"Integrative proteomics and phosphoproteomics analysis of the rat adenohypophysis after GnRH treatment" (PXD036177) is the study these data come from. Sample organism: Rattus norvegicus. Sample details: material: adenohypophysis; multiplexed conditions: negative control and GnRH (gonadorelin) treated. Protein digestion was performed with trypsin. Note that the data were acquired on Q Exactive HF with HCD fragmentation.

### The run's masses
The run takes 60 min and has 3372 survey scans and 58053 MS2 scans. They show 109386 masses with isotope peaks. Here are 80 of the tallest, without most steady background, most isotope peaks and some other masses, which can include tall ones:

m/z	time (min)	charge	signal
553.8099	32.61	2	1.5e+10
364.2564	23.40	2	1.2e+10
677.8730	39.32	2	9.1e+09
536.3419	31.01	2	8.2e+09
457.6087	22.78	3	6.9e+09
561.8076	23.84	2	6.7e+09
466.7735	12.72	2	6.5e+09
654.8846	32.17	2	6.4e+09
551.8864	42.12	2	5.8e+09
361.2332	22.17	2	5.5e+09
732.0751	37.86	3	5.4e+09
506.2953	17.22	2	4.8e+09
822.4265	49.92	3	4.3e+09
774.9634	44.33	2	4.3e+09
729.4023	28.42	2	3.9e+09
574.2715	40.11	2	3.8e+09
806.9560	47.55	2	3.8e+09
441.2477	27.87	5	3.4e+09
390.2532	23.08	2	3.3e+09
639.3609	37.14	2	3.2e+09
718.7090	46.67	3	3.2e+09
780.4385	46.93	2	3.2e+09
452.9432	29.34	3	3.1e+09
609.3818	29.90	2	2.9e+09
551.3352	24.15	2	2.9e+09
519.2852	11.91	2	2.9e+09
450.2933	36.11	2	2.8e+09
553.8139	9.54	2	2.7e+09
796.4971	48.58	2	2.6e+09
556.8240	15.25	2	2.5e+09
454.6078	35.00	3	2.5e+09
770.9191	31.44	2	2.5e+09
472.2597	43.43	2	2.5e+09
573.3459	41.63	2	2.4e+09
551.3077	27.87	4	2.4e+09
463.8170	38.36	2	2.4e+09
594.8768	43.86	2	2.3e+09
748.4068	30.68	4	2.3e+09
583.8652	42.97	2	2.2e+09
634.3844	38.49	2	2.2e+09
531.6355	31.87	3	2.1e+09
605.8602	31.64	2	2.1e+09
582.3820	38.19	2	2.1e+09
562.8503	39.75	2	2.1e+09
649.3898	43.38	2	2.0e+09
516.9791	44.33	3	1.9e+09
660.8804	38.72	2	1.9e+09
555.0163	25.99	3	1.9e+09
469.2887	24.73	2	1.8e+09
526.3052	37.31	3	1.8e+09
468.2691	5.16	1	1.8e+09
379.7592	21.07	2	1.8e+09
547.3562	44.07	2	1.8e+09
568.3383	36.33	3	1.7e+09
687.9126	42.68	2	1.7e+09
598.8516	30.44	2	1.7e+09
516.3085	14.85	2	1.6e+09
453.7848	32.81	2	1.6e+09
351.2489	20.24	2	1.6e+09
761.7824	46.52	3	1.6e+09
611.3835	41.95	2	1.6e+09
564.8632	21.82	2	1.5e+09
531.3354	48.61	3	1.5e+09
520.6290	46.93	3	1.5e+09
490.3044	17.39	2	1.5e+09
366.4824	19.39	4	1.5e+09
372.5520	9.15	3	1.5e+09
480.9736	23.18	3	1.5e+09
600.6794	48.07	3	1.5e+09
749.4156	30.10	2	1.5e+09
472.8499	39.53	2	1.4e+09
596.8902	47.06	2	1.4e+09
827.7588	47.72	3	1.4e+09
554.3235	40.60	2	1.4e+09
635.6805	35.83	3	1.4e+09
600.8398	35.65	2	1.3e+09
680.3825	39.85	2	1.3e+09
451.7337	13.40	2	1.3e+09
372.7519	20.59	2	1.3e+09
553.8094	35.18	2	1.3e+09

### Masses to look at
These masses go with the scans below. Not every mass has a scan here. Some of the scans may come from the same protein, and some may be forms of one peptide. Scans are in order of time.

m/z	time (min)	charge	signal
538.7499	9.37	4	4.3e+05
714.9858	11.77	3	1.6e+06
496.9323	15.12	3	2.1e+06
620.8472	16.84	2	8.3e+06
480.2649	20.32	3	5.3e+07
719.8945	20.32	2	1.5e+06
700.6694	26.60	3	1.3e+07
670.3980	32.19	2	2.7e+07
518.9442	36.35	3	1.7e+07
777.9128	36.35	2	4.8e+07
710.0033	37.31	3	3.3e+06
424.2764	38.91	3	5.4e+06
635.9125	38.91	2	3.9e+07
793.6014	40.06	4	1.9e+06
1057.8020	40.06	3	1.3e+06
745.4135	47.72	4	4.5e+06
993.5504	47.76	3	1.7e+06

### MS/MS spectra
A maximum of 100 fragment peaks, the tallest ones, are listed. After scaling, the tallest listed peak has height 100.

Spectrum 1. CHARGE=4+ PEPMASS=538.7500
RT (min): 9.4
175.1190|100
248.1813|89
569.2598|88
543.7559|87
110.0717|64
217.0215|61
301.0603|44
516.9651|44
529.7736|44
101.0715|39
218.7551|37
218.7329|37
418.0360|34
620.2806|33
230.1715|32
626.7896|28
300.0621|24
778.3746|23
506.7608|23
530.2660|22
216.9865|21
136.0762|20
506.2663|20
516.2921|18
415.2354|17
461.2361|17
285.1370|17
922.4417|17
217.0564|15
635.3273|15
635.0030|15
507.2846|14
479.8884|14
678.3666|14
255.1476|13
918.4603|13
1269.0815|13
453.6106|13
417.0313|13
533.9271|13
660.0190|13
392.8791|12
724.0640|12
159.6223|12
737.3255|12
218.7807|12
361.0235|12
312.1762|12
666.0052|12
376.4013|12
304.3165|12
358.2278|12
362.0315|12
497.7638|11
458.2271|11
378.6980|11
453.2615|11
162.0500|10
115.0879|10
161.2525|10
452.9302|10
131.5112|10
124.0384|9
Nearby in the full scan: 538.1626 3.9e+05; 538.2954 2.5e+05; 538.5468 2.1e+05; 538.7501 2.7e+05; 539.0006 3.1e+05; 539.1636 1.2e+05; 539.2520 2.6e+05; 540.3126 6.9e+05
Peptide: [TMT6plex]-C[Carbamidomethyl]APGYHGNPSQGQPC[Carbamidomethyl]HR (confidence 90%)
Fragment matches:
* 175.1190 = y1
* 312.1762 = y2
* 569.2598 = y4
* 285.1370 = y4++
* 461.2361 = b2
* 778.3746 = b5
* 458.2271 = b6++
* 543.7559 = b8++
* 737.3255 = y6-NH3
* 626.7896 = b10-H2O++
* 101.0715 = imm. Q
* 110.0717 = imm. H
* 136.0762 = imm. Y
* 230.1715 = whole tag

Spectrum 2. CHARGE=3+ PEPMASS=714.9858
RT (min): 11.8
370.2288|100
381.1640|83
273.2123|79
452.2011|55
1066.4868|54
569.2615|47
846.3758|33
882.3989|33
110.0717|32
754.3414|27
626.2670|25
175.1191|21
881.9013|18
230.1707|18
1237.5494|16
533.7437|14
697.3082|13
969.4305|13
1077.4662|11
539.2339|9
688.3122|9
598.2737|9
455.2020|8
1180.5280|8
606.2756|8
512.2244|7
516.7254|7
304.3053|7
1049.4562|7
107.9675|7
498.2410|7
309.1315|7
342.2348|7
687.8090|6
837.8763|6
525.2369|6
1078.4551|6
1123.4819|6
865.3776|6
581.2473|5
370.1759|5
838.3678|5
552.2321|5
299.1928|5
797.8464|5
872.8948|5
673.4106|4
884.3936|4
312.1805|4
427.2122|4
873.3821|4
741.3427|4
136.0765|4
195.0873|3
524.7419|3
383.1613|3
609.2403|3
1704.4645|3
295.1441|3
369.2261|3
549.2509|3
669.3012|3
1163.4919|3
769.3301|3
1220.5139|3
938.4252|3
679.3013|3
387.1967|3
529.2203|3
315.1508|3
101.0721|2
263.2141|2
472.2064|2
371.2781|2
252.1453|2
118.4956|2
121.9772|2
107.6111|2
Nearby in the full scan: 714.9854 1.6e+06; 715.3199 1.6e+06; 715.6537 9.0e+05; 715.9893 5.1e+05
Compared with scan 1, the neutral mass is about 9.04 Da lighter. Recurring here: that scan's y1, y2 and y4. Shifted by that mass, divided by the ion's charge: scan 1's b2 to 452.2011, b8++ to 539.2339.
Peptide: [TMT6plex]-C[Trioxidation]APGYHGNPSQGQPC[Carbamidomethyl]HR (confidence 90%)
Fragment matches:
* 175.1191 = y1
* 312.1805 = y2
* 472.2064 = y3
* 569.2615 = y4
* 754.3414 = y6
* 882.3989 = y7
* 969.4305 = y8
* 1066.4868 = y9
* 533.7437 = y9++
* 1180.5280 = y10
* 1237.5494 = y11
* 687.8090 = y12++
* 797.8464 = y14++
* 846.3758 = y15++
* 881.9013 = y16++
* 381.1640 = b1
* 452.2011 = b2
* 549.2509 = b3
* 606.2756 = b4
* 1077.4662 = b8
* 539.2339 = b8++
* 552.2321 = y4-NH3
* 865.3776 = y7-NH3
* 1049.4562 = y9-NH3
* 524.7419 = y9-H2O++
* 525.2369 = y9-NH3++
* 1163.4919 = y10-NH3
* 1220.5139 = y11-NH3
* 872.8948 = y16-H2O++
* 873.3821 = y16-NH3++
* 195.0873 = int. HG
* 309.1315 = int. HGN
* 455.2020 = int. PGYH
* 512.2244 = int. PGYHG
* 626.2670 = int. PGYHGN
* 101.0721 = imm. Q
* 110.0717 = imm. H
* 136.0765 = imm. Y
* 230.1707 = whole tag
* 688.3122 = y12++ isotope

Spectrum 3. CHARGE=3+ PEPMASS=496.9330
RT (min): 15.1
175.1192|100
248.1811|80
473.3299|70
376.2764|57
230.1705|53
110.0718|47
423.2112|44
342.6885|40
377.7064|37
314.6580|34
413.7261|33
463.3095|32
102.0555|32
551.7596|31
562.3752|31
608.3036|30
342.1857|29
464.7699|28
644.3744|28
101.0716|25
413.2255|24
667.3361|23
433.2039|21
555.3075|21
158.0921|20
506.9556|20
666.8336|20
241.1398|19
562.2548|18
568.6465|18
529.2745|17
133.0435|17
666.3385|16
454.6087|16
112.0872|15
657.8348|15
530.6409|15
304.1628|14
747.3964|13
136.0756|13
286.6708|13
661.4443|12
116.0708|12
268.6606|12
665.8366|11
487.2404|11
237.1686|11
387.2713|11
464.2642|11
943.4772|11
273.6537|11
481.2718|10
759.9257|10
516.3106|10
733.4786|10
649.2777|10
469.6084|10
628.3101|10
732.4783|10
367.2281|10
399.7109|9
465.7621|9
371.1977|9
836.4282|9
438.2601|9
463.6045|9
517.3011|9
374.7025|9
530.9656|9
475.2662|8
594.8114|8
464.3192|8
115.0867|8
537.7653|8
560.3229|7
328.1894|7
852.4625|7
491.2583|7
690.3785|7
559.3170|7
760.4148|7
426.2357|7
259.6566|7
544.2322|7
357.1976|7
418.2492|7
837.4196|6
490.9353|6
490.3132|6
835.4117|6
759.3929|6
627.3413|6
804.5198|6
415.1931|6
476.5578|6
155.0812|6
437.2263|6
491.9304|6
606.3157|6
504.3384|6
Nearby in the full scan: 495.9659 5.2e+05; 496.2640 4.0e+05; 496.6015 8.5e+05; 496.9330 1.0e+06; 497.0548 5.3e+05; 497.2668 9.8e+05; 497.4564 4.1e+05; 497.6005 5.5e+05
Peptide: [TMT6plex]-C[Carbamidomethyl]RPSN[Deamidated]QELVR (confidence 99%)
Fragment matches:
* 175.1192 = y1
* 387.2713 = y3
* 516.3106 = y4
* 644.3744 = y5
* 759.3929 = y6
* 943.4772 = y8
* 273.6537 = b2++
* 423.2112 = b5++
* 487.2404 = b6++
* 551.7596 = b7++
* 608.3036 = b8++
* 657.8348 = b9++
* 158.0921 = y1-NH3
* 627.3413 = y5-NH3
* 371.1977 = y6-H2O++
* 529.2745 = b2-NH3
* 490.9353 = precursor-H2O+++
* 491.2583 = precursor-NH3+++
* 101.0716 = imm. Q
* 102.0555 = imm. E
* 112.0872 = imm. R-NH3
* 133.0435 = imm. C(cam)
* 230.1705 = whole tag

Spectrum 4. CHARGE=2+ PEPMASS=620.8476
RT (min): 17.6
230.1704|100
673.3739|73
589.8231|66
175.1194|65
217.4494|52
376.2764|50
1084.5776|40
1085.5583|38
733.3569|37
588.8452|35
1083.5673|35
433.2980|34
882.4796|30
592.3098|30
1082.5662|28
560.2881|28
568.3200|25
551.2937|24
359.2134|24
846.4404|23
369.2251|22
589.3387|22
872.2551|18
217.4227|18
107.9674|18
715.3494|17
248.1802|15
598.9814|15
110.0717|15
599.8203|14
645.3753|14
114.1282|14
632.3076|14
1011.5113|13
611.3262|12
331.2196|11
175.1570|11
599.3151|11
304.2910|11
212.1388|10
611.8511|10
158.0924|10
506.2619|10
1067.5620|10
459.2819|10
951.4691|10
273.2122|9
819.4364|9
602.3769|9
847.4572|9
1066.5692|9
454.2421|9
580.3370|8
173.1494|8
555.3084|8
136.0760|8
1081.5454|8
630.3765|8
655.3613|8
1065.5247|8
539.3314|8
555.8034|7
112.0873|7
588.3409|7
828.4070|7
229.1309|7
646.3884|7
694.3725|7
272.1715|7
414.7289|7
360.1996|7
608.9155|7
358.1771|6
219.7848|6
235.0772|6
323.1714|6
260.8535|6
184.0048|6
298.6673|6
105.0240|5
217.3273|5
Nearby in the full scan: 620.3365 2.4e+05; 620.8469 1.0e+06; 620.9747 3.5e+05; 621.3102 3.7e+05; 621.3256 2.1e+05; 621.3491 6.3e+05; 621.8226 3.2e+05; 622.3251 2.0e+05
Peptide: [TMT6plex]-EGGSLPPQAR (confidence 50%)
Fragment matches:
* 175.1194 = y1
* 568.3200 = y5
* 882.4796 = y9
* 359.2134 = b1
* 560.2881 = b4
* 673.3739 = b5
* 1066.5692 = b9
* 158.0924 = y1-NH3
* 229.1309 = y2-NH3
* 454.2421 = y4-NH3
* 551.2937 = y5-NH3
* 655.3613 = b5-H2O
* 331.2196 = a1
* 645.3753 = a5
* 323.1714 = int. PPQ
* 112.0873 = imm. R-NH3
* 230.1704 = whole tag
Likely co-fragmented peptide: [TMT6plex]-SEGETIM[Oxidation]SSNM[Oxidation]GK[TMT6plex] [z=3] - y1 376.2764, y2 433.2980, y3 580.3370, b4 632.3076, y4 694.3725, b5 733.3569, b6 846.4404

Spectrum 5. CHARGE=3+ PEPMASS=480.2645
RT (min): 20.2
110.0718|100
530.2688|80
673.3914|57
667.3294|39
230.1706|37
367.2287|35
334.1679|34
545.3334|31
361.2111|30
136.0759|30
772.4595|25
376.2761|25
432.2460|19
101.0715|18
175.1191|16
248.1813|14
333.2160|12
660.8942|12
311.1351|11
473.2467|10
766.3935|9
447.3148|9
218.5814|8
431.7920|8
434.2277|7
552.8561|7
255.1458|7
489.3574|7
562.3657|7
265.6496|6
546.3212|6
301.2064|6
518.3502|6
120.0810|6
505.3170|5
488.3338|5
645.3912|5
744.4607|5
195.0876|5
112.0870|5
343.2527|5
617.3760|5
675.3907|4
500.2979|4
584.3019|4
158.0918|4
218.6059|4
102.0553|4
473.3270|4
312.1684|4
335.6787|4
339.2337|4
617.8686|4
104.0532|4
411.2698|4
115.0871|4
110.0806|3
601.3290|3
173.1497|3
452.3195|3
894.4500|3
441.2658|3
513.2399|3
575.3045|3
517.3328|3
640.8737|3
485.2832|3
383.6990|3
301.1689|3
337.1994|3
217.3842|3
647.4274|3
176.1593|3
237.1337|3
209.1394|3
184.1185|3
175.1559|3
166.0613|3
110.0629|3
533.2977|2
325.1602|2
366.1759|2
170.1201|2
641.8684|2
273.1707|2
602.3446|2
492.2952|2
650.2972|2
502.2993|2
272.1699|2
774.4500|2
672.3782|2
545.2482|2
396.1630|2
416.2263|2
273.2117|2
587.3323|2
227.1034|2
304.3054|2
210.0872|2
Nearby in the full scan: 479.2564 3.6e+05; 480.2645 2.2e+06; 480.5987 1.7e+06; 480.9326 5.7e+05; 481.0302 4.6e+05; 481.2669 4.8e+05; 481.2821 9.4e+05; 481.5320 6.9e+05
Peptide: [TMT6plex]-AMLQVHGGSGPR (confidence 99%)
Fragment matches:
* 175.1191 = y1
* 272.1699 = y2
* 416.2263 = y4
* 473.2467 = y5
* 530.2688 = y6
* 667.3294 = y7
* 334.1679 = y7++
* 766.3935 = y8
* 383.6990 = y8++
* 894.4500 = y9
* 301.2064 = b1
* 432.2460 = b2
* 545.3334 = b3
* 673.3914 = b4
* 772.4595 = b5
* 584.3019 = b10++
* 158.0918 = y1-NH3
* 255.1458 = y2-NH3
* 312.1684 = y3-NH3
* 513.2399 = y6-NH3
* 650.2972 = y7-NH3
* 325.1602 = y7-H2O++
* 575.3045 = b10-H2O++
* 273.2117 = a1
* 517.3328 = a3
* 645.3912 = a4
* 744.4607 = a5
* 195.0876 = int. HG
* 209.1394 = int. VH-CO
* 237.1337 = int. VH
* 101.0715 = imm. Q
* 104.0532 = imm. M
* 110.0718 = imm. H
* 112.0870 = imm. R-NH3
* 230.1706 = whole tag

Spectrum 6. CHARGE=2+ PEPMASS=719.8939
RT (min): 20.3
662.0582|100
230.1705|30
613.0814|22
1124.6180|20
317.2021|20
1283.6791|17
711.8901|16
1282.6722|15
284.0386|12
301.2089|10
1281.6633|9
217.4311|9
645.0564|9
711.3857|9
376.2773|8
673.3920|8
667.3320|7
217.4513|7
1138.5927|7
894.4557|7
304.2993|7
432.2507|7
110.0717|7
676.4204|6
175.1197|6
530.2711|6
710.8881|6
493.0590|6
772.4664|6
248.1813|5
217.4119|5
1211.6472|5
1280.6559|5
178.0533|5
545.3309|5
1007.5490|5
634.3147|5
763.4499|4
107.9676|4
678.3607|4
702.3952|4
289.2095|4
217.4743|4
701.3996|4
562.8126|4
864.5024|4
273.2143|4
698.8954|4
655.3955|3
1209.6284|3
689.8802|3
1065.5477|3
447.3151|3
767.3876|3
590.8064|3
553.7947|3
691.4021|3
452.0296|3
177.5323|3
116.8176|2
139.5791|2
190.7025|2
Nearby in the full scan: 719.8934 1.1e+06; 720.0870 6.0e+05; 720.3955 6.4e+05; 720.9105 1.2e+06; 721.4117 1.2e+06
Same neutral mass as scan 5, in a different charge state and at about the same time. Shared peaks include that scan's b2, b3, b4, b5, y1, y6, y7 and y9.
Peptide: [TMT6plex]-AMLQVHGGSGPR (confidence 99%)
Fragment matches:
* 175.1197 = y1
* 530.2711 = y6
* 667.3320 = y7
* 894.4557 = y9
* 1007.5490 = y10
* 1138.5927 = y11
* 301.2089 = b1
* 432.2507 = b2
* 545.3309 = b3
* 673.3920 = b4
* 772.4664 = b5
* 655.3955 = b4-H2O
* 273.2143 = a1
* 710.8881 = precursor-H2O++
* 711.3857 = precursor-NH3++
* 110.0717 = imm. H
* 230.1705 = whole tag

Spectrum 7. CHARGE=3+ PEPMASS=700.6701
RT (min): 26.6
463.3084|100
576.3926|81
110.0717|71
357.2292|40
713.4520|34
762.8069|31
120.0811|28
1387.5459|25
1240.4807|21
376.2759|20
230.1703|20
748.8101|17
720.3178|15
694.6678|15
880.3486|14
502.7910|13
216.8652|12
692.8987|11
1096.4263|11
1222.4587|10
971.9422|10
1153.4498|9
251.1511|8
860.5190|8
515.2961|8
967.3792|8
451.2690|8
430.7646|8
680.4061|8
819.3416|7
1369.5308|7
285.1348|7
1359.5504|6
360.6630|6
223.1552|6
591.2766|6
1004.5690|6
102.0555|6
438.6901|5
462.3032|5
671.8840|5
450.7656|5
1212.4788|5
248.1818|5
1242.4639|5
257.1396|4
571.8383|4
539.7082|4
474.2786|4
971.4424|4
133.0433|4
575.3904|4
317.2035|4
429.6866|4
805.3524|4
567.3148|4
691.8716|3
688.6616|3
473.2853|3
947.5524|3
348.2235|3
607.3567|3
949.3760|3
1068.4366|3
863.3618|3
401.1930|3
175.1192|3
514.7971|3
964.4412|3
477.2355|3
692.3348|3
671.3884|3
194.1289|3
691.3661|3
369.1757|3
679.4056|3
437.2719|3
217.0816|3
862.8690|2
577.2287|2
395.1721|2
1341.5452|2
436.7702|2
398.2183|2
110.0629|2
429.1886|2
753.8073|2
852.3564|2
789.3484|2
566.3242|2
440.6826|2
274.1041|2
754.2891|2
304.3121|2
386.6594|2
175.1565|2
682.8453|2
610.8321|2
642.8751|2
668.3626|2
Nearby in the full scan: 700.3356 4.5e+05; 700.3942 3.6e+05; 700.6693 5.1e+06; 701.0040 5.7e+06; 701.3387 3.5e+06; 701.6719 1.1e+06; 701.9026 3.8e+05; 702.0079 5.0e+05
Peptide: [TMT6plex]-SC[Carbamidomethyl]NEC[Carbamidomethyl]SEGSFHLSK[TMT6plex] (confidence 99%)
Fragment matches:
* 376.2759 = y1
* 463.3084 = y2
* 576.3926 = y3
* 713.4520 = y4
* 357.2292 = y4++
* 860.5190 = y5
* 430.7646 = y5++
* 947.5524 = y6
* 474.2786 = y6++
* 1004.5690 = y7
* 502.7910 = y7++
* 567.3148 = y8++
* 610.8321 = y9++
* 317.2035 = b1
* 477.2355 = b2
* 591.2766 = b3
* 720.3178 = b4
* 880.3486 = b5
* 967.3792 = b6
* 1096.4263 = b7
* 1153.4498 = b8
* 1240.4807 = b9
* 1387.5459 = b10
* 762.8069 = b11++
* 819.3416 = b12++
* 862.8690 = b13++
* 223.1552 = y2-H2O++
* 348.2235 = y4-H2O++
* 949.3760 = b6-H2O
* 1222.4587 = b9-H2O
* 1369.5308 = b10-H2O
* 753.8073 = b11-H2O++
* 754.2891 = b11-NH3++
* 852.3564 = a5
* 1068.4366 = a7
* 1212.4788 = a9
* 1359.5504 = a10
* 694.6678 = precursor-H2O+++
* 217.0816 = int. SE
* 251.1511 = int. HL
* 257.1396 = int. FH-CO
* 274.1041 = int. SEG
* 285.1348 = int. FH
* 398.2183 = int. FHL
* 429.1886 = int. GSFH
* 102.0555 = imm. E
* 110.0717 = imm. H
* 120.0811 = imm. F
* 133.0433 = imm. C(cam)
* 230.1703 = whole tag

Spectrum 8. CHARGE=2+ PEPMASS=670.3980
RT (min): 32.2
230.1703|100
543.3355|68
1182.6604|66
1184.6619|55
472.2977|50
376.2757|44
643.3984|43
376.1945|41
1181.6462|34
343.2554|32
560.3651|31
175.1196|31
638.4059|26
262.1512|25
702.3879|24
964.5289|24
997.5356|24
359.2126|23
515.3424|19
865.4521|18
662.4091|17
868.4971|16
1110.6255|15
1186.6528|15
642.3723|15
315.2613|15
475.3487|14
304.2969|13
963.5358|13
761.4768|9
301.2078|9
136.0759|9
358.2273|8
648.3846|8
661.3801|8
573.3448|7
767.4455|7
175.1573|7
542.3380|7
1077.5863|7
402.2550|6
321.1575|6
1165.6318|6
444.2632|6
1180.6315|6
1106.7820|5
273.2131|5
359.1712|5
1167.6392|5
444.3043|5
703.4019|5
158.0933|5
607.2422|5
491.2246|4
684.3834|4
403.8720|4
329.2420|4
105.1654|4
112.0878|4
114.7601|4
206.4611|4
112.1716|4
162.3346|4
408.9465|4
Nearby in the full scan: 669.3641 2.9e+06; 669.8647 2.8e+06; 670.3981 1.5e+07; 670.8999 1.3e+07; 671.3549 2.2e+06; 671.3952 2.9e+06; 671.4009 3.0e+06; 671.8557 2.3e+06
Peptide: [TMT6plex]-LETEYVK[TMT6plex] (confidence 99%)
Fragment matches:
* 376.2757 = y1
* 475.3487 = y2
* 638.4059 = y3
* 767.4455 = y4
* 868.4971 = y5
* 997.5356 = y6
* 343.2554 = b1
* 472.2977 = b2
* 573.3448 = b3
* 702.3879 = b4
* 865.4521 = b5
* 964.5289 = b6
* 684.3834 = b4-H2O
* 315.2613 = a1
* 444.3043 = a2
* 136.0759 = imm. Y
* 230.1703 = whole tag

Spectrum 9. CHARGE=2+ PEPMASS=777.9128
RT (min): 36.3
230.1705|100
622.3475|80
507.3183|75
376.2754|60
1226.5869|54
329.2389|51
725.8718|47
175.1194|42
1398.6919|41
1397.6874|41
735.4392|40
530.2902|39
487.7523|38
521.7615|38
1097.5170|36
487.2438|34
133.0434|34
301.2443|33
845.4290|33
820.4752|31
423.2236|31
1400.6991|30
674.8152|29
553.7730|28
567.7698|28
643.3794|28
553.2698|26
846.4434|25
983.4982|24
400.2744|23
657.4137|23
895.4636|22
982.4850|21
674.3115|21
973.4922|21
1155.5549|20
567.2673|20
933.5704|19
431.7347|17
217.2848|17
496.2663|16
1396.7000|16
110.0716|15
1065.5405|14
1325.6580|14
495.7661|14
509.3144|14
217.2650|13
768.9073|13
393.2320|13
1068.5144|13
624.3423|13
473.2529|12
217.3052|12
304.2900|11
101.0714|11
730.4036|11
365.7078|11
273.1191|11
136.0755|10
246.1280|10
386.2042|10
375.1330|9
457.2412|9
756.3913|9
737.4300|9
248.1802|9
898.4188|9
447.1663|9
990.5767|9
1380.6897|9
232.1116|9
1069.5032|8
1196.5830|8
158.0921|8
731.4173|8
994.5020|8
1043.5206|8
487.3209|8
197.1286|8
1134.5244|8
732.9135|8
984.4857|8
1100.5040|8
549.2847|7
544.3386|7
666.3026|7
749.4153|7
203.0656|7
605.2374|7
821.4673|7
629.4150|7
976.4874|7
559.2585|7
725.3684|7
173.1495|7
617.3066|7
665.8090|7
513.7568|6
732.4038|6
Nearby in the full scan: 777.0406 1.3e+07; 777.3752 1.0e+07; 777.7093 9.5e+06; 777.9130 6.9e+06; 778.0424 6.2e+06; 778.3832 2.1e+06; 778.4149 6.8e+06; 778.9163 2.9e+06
Peptide: [TMT6plex]-VASGLYLGTC[Carbamidomethyl]ER (confidence 99%)
Fragment matches:
* 175.1194 = y1
* 898.4188 = y7
* 1068.5144 = y9
* 1155.5549 = y10
* 1226.5869 = y11
* 329.2389 = b1
* 400.2744 = b2
* 544.3386 = b4
* 657.4137 = b5
* 820.4752 = b6
* 933.5704 = b7
* 990.5767 = b8
* 1380.6897 = b11
* 158.0921 = y1-NH3
* 447.1663 = y3-NH3
* 605.2374 = y5-NH3
* 301.2443 = a1
* 629.4150 = a5
* 768.9073 = precursor-H2O++
* 133.0434 = imm. C(cam)
* 136.0755 = imm. Y
* 230.1705 = whole tag
Likely co-fragmented peptide: [TMT6plex]-YHLSDQC[Carbamidomethyl]VDSC[Carbamidomethyl]LDMK[TMT6plex] [z=3] - y1 376.2754, y2 507.3183, b2 530.2902, y3 622.3475, b3 643.3794, y5 895.4636, b6 973.4922, y6 982.4850, y7 1097.5170, y8 1196.5830

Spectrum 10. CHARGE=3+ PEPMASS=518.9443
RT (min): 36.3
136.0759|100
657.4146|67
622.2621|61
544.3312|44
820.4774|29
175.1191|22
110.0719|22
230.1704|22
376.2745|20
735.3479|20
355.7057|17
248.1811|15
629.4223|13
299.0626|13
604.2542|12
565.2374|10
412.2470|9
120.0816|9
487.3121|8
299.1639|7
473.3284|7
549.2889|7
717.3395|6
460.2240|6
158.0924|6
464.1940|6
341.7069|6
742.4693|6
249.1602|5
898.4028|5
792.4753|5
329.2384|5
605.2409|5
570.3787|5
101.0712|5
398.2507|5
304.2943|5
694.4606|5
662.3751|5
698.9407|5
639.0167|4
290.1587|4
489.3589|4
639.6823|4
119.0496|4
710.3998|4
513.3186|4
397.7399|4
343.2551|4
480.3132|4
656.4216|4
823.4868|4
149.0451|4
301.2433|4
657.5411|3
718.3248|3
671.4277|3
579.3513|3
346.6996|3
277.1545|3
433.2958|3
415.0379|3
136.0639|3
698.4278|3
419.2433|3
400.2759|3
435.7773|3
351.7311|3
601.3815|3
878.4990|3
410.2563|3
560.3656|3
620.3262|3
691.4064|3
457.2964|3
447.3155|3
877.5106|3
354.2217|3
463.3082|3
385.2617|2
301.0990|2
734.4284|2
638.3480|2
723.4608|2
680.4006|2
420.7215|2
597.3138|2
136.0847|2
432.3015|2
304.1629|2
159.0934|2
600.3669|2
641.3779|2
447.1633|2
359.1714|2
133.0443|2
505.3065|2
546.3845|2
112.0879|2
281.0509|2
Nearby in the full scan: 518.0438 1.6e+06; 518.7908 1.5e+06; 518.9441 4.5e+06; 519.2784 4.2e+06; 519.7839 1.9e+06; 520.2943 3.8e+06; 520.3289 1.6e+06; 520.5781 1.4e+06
The same neutral mass as scan 9, at another charge and at about the same time. The peaks in common include that scan's b1, b2, b4, b5, b6, y1 and y7.
Peptide: [TMT6plex]-VASGLYLGTC[Carbamidomethyl]ER (confidence 99%)
Fragment matches:
* 175.1191 = y1
* 304.1629 = y2
* 464.1940 = y3
* 565.2374 = y4
* 622.2621 = y5
* 735.3479 = y6
* 898.4028 = y7
* 329.2384 = b1
* 400.2759 = b2
* 487.3121 = b3
* 544.3312 = b4
* 657.4146 = b5
* 820.4774 = b6
* 158.0924 = y1-NH3
* 447.1633 = y3-NH3
* 604.2542 = y5-H2O
* 605.2409 = y5-NH3
* 717.3395 = y6-H2O
* 718.3248 = y6-NH3
* 359.1714 = y6-H2O++
* 301.2433 = a1
* 629.4223 = a5
* 249.1602 = int. LY-CO
* 277.1545 = int. LY
* 112.0879 = imm. R-NH3
* 133.0443 = imm. C(cam)
* 136.0759 = imm. Y
* 230.1704 = whole tag

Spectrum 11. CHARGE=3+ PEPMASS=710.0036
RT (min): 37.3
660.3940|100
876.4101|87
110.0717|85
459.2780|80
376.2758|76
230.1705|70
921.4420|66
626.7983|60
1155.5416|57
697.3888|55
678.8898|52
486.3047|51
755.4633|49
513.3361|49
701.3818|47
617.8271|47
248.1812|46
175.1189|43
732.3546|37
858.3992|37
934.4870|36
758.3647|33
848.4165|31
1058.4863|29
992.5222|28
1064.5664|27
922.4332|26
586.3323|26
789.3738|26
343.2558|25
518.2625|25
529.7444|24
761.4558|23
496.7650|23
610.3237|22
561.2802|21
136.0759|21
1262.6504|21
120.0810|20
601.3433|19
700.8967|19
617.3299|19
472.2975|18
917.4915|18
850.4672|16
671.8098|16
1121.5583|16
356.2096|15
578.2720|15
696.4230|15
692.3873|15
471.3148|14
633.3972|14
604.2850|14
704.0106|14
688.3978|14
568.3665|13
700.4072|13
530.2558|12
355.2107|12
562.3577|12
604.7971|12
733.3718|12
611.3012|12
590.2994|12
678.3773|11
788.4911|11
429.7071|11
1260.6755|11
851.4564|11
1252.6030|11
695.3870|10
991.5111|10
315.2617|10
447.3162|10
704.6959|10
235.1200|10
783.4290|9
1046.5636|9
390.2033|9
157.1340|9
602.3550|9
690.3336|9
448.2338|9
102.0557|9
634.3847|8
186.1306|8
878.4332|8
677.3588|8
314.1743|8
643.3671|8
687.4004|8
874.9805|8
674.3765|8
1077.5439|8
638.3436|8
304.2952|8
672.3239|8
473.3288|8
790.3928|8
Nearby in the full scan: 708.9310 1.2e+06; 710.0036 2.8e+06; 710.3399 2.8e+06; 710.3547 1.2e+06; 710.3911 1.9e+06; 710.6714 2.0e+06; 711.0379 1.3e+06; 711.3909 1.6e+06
Peptide: [TMT6plex]-C[Carbamidomethyl]QVN[Deamidated]GSPPHYFYWSR (confidence 99%)
Fragment matches:
* 175.1189 = y1
* 448.2338 = y3
* 611.3012 = y4
* 758.3647 = y5
* 921.4420 = y6
* 1058.4863 = y7
* 529.7444 = y7++
* 1155.5416 = y8
* 578.2720 = y8++
* 1252.6030 = y9
* 626.7983 = y9++
* 390.2033 = b1
* 518.2625 = b2
* 617.3299 = b3
* 732.3546 = b4
* 789.3738 = b5
* 876.4101 = b6
* 604.2850 = b9++
* 858.3992 = b6-H2O
* 848.4165 = a6
* 704.0106 = precursor-H2O+++
* 110.0717 = imm. H
* 120.0810 = imm. F
* 136.0759 = imm. Y
* 230.1705 = whole tag

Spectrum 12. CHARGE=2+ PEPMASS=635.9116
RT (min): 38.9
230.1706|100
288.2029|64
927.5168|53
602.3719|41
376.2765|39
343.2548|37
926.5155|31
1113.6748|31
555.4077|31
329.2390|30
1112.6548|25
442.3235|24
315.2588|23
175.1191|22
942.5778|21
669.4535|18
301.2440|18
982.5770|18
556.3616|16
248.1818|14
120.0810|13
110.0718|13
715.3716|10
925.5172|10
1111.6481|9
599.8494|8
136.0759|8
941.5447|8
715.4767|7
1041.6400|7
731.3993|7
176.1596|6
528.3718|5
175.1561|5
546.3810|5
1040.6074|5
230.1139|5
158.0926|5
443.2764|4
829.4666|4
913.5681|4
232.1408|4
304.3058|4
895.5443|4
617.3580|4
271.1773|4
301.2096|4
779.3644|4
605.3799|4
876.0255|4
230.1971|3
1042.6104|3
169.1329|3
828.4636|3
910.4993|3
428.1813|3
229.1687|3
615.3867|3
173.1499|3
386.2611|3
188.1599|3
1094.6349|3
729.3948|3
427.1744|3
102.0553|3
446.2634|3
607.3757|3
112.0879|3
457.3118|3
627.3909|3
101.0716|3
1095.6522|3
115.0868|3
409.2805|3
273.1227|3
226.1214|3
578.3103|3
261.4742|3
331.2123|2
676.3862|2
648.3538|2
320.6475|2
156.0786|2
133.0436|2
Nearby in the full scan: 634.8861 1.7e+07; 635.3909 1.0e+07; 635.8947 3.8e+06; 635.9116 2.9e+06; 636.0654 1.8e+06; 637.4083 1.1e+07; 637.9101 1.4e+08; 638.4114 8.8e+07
Peptide: [TMT6plex]-VGGILPEK[TMT6plex] (confidence 90%)
Fragment matches:
* 376.2765 = y1
* 602.3719 = y3
* 942.5778 = y7
* 329.2390 = b1
* 386.2611 = b2
* 443.2764 = b3
* 556.3616 = b4
* 669.4535 = b5
* 895.5443 = b7
* 301.2440 = a1
* 528.3718 = a4
* 627.3909 = precursor-NH3++
* 102.0553 = imm. E
* 230.1706 = whole tag

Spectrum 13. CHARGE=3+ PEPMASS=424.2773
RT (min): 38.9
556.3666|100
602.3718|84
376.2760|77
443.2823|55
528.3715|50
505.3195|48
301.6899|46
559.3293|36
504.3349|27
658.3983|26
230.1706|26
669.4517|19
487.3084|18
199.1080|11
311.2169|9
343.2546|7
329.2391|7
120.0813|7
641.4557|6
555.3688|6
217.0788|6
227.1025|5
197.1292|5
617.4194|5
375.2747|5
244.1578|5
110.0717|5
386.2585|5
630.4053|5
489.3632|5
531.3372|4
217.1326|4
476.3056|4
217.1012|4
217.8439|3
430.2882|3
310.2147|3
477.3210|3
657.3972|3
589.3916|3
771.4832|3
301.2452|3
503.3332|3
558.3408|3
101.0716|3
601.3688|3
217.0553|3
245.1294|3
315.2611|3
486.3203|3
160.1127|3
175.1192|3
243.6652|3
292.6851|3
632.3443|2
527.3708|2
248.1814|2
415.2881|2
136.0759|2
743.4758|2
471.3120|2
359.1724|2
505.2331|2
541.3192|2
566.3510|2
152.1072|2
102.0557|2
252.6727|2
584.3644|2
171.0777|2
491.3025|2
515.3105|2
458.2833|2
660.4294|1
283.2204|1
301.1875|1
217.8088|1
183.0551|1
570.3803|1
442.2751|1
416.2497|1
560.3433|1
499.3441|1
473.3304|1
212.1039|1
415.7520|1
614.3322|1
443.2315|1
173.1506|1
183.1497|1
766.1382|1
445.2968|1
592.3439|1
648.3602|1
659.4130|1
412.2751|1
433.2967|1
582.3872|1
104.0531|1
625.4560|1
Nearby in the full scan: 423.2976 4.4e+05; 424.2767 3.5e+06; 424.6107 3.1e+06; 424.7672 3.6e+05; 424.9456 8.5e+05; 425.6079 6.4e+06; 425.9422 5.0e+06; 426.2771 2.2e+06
The same neutral mass as scan 12, at another charge and at about the same time. Shared peaks include scan 12's b1, b2, b3, b4, b5, y1 and y3.
Peptide: [TMT6plex]-VGGILPEK[TMT6plex] (confidence 99%)
Fragment matches:
* 376.2760 = y1
* 505.3195 = y2
* 602.3718 = y3
* 301.6899 = y3++
* 329.2391 = b1
* 386.2585 = b2
* 443.2823 = b3
* 556.3666 = b4
* 669.4517 = b5
* 487.3084 = y2-H2O
* 244.1578 = y2-H2O++
* 584.3644 = y3-H2O
* 292.6851 = y3-H2O++
* 301.2452 = a1
* 415.2881 = a3
* 528.3715 = a4
* 641.4557 = a5
* 199.1080 = int. PE-CO
* 227.1025 = int. PE
* 102.0557 = imm. E
* 230.1706 = whole tag

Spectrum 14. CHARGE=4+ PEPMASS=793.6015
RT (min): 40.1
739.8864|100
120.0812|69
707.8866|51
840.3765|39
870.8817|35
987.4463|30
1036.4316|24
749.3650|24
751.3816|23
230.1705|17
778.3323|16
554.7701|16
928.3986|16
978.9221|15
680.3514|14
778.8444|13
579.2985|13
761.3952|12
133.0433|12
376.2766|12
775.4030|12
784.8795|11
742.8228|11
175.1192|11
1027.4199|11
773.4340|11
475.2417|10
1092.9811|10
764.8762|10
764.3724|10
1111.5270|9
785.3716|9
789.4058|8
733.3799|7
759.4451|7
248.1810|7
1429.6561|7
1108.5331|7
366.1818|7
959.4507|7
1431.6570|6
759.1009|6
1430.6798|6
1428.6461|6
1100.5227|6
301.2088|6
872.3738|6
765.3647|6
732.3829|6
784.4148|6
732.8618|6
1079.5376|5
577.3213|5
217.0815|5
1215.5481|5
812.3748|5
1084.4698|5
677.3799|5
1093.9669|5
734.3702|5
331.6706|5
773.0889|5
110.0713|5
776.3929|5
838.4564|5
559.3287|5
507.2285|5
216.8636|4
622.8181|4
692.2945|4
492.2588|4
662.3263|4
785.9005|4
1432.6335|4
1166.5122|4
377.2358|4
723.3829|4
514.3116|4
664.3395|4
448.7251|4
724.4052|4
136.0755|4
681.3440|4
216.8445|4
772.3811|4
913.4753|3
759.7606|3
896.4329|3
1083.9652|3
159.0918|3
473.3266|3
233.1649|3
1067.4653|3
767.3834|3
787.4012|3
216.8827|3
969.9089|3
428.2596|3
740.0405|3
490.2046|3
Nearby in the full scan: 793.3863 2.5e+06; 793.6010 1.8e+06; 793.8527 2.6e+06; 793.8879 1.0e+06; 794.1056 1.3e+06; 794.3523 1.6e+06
Peptide: [TMT6plex]-FSDTC[Carbamidomethyl]FLDTDGQATC[Carbamidomethyl]DAC[Carbamidomethyl]APGYTGRR (confidence 99%)
Fragment matches:
* 175.1192 = y1
* 1108.5331 = y10
* 554.7701 = y10++
* 692.2945 = y12++
* 742.8228 = y13++
* 778.3323 = y14++
* 870.8817 = y16++
* 928.3986 = y17++
* 978.9221 = y18++
* 1036.4316 = y19++
* 1092.9811 = y20++
* 1166.5122 = y21++
* 377.2358 = b1
* 579.2985 = b3
* 680.3514 = b4
* 840.3765 = b5
* 987.4463 = b6
* 1100.5227 = b7
* 1215.5481 = b8
* 1431.6570 = b10
* 789.4058 = y7-NH3
* 969.9089 = y18-H2O++
* 1027.4199 = y19-H2O++
* 1083.9652 = y20-H2O++
* 1084.4698 = y20-NH3++
* 662.3263 = b4-H2O
* 959.4507 = a6
* 120.0812 = imm. F
* 133.0433 = imm. C(cam)
* 136.0755 = imm. Y
* 230.1705 = whole tag

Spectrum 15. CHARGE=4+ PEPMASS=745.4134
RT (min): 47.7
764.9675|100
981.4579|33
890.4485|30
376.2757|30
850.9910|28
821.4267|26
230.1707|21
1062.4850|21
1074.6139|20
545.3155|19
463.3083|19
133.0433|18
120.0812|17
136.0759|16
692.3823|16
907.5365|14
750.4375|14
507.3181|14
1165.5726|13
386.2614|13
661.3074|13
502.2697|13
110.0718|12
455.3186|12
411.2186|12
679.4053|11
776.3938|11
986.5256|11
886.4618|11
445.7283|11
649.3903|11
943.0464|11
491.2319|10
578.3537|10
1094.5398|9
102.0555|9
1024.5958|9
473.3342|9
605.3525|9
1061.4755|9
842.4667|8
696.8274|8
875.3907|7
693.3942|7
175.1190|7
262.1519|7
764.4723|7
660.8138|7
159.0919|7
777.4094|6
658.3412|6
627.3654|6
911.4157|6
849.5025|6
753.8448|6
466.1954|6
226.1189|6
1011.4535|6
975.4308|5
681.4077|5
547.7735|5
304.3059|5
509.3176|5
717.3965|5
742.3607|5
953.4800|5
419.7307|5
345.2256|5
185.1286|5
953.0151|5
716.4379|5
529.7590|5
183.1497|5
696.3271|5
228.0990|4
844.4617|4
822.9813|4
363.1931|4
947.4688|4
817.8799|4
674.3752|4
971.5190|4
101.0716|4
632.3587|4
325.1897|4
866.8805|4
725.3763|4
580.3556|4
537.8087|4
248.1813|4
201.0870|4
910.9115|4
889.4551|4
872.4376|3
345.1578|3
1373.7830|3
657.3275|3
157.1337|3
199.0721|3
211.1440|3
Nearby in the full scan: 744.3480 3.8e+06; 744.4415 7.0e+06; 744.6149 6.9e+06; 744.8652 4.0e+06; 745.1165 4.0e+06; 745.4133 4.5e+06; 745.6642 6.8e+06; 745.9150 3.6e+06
Peptide: [TMT6plex]-SVEFEC[Carbamidomethyl]LALGDPK[TMT6plex]PQVTWSK[TMT6plex] (confidence 99%)
Fragment matches:
* 376.2757 = y1
* 463.3083 = y2
* 649.3903 = y3
* 750.4375 = y4
* 849.5025 = y5
* 1074.6139 = y7
* 537.8087 = y7++
* 716.4379 = y8++
* 764.9675 = y9++
* 850.9910 = y11++
* 907.5365 = y12++
* 605.3525 = y12+++
* 943.0464 = y13++
* 545.3155 = b3
* 692.3823 = b4
* 821.4267 = b5
* 981.4579 = b6
* 1094.5398 = b7
* 1165.5726 = b8
* 953.0151 = b13++
* 632.3587 = y3-NH3
* 842.4667 = y11-NH3++
* 674.3752 = b4-H2O
* 157.1337 = int. LA-CO
* 185.1286 = int. LA
* 226.1189 = int. PQ
* 325.1897 = int. PQV
* 345.1578 = int. C[Carbamidomethyl]LA
* 455.3186 = int. PK[TMT6plex]
* 627.3654 = int. GDPK[TMT6plex]
* 101.0716 = imm. Q
* 102.0555 = imm. E
* 120.0812 = imm. F
* 133.0433 = imm. C(cam)
* 159.0919 = imm. W
* 230.1707 = whole tag

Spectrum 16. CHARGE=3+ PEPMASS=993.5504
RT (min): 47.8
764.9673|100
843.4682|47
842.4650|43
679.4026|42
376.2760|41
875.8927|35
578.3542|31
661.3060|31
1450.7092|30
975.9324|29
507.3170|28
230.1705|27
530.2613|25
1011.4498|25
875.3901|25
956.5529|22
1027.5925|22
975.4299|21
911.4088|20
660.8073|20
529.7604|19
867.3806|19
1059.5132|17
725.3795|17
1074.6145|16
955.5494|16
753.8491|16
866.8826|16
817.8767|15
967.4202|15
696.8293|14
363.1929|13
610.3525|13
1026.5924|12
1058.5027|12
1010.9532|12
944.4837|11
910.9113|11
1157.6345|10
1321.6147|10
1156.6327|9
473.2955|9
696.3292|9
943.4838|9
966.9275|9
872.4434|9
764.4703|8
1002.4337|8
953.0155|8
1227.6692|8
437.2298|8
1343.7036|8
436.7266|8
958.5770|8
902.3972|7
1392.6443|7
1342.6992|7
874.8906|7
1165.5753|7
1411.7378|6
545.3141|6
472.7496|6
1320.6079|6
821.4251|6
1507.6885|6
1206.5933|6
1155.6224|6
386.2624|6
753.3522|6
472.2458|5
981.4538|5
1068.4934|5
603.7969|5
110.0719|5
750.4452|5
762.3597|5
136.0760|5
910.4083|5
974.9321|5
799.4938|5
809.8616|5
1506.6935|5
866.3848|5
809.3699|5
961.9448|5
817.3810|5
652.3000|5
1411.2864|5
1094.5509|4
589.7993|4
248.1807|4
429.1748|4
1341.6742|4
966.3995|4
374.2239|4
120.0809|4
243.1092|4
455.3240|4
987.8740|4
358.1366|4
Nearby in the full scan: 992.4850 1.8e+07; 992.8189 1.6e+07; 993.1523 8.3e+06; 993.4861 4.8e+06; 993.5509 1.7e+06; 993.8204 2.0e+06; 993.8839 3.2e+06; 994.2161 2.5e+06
The same neutral mass as scan 15, in a different charge state and at about the same time. Shared peaks include scan 15's b3, b5, b6, b8, b13++, y1, y7 and y9++.
Peptide: [TMT6plex]-SVEFEC[Carbamidomethyl]LALGDPK[TMT6plex]PQVTWSK[TMT6plex] (confidence 90%)
Fragment matches:
* 376.2760 = y1
* 1074.6145 = y7
* 764.9673 = y9++
* 545.3141 = b3
* 821.4251 = b5
* 981.4538 = b6
* 1165.5753 = b8
* 1450.7092 = b11
* 953.0155 = b13++
* 1156.6327 = b17-H2O++
* 987.8740 = precursor-NH3+++
* 120.0809 = imm. F
* 230.1705 = whole tag

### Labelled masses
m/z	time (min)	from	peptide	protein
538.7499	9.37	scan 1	[TMT6plex]-C[Carbamidomethyl]APGYHGNPSQGQPC[Carbamidomethyl]HR	Hspg2
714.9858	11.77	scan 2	[TMT6plex]-C[Trioxidation]APGYHGNPSQGQPC[Carbamidomethyl]HR	Hspg2
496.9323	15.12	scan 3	[TMT6plex]-C[Carbamidomethyl]RPSN[Deamidated]QELVR	Hspg2
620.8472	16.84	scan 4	[TMT6plex]-EGGSLPPQAR (only a guess)	Hspg2, if the peptide is right
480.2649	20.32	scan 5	[TMT6plex]-AMLQVHGGSGPR	Hspg2
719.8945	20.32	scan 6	[TMT6plex]-AMLQVHGGSGPR	Hspg2
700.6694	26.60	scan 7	[TMT6plex]-SC[Carbamidomethyl]NEC[Carbamidomethyl]SEGSFHLSK[TMT6plex]	Hspg2
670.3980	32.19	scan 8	[TMT6plex]-LETEYVK[TMT6plex]	Hspg2
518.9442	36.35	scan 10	[TMT6plex]-VASGLYLGTC[Carbamidomethyl]ER	Hspg2
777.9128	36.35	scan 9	[TMT6plex]-VASGLYLGTC[Carbamidomethyl]ER	Hspg2
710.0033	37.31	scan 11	[TMT6plex]-C[Carbamidomethyl]QVN[Deamidated]GSPPHYFYWSR	Hspg2
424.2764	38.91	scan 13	[TMT6plex]-VGGILPEK[TMT6plex]	Hspg2
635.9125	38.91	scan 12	[TMT6plex]-VGGILPEK[TMT6plex]	Hspg2
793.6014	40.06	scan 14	[TMT6plex]-FSDTC[Carbamidomethyl]FLDTDGQATC[Carbamidomethyl]DAC[Carbamidomethyl]APGYTGRR	Hspg2
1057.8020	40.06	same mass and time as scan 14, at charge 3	[TMT6plex]-FSDTC[Carbamidomethyl]FLDTDGQATC[Carbamidomethyl]DAC[Carbamidomethyl]APGYTGRR	Hspg2
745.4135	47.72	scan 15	[TMT6plex]-SVEFEC[Carbamidomethyl]LALGDPK[TMT6plex]PQVTWSK[TMT6plex]	Hspg2
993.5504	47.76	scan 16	[TMT6plex]-SVEFEC[Carbamidomethyl]LALGDPK[TMT6plex]PQVTWSK[TMT6plex]	Hspg2

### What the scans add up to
- Scans 1, 2, 3, 5, 6, 7, 8, 9, 10, 11, 12, 13, 14, 15 and 16: 10 peptides of Heparan sulfate proteoglycan 2 (Hspg2, F1LTJ5). These scans cover residues 119-125, 841-866, 885-894, 918-931, 1163-1174, 1265-1281, 1713-1727, 1961-1972, 3347-3354 and 3517-3536 of its 4408 residues. Scan 4 may belong here too.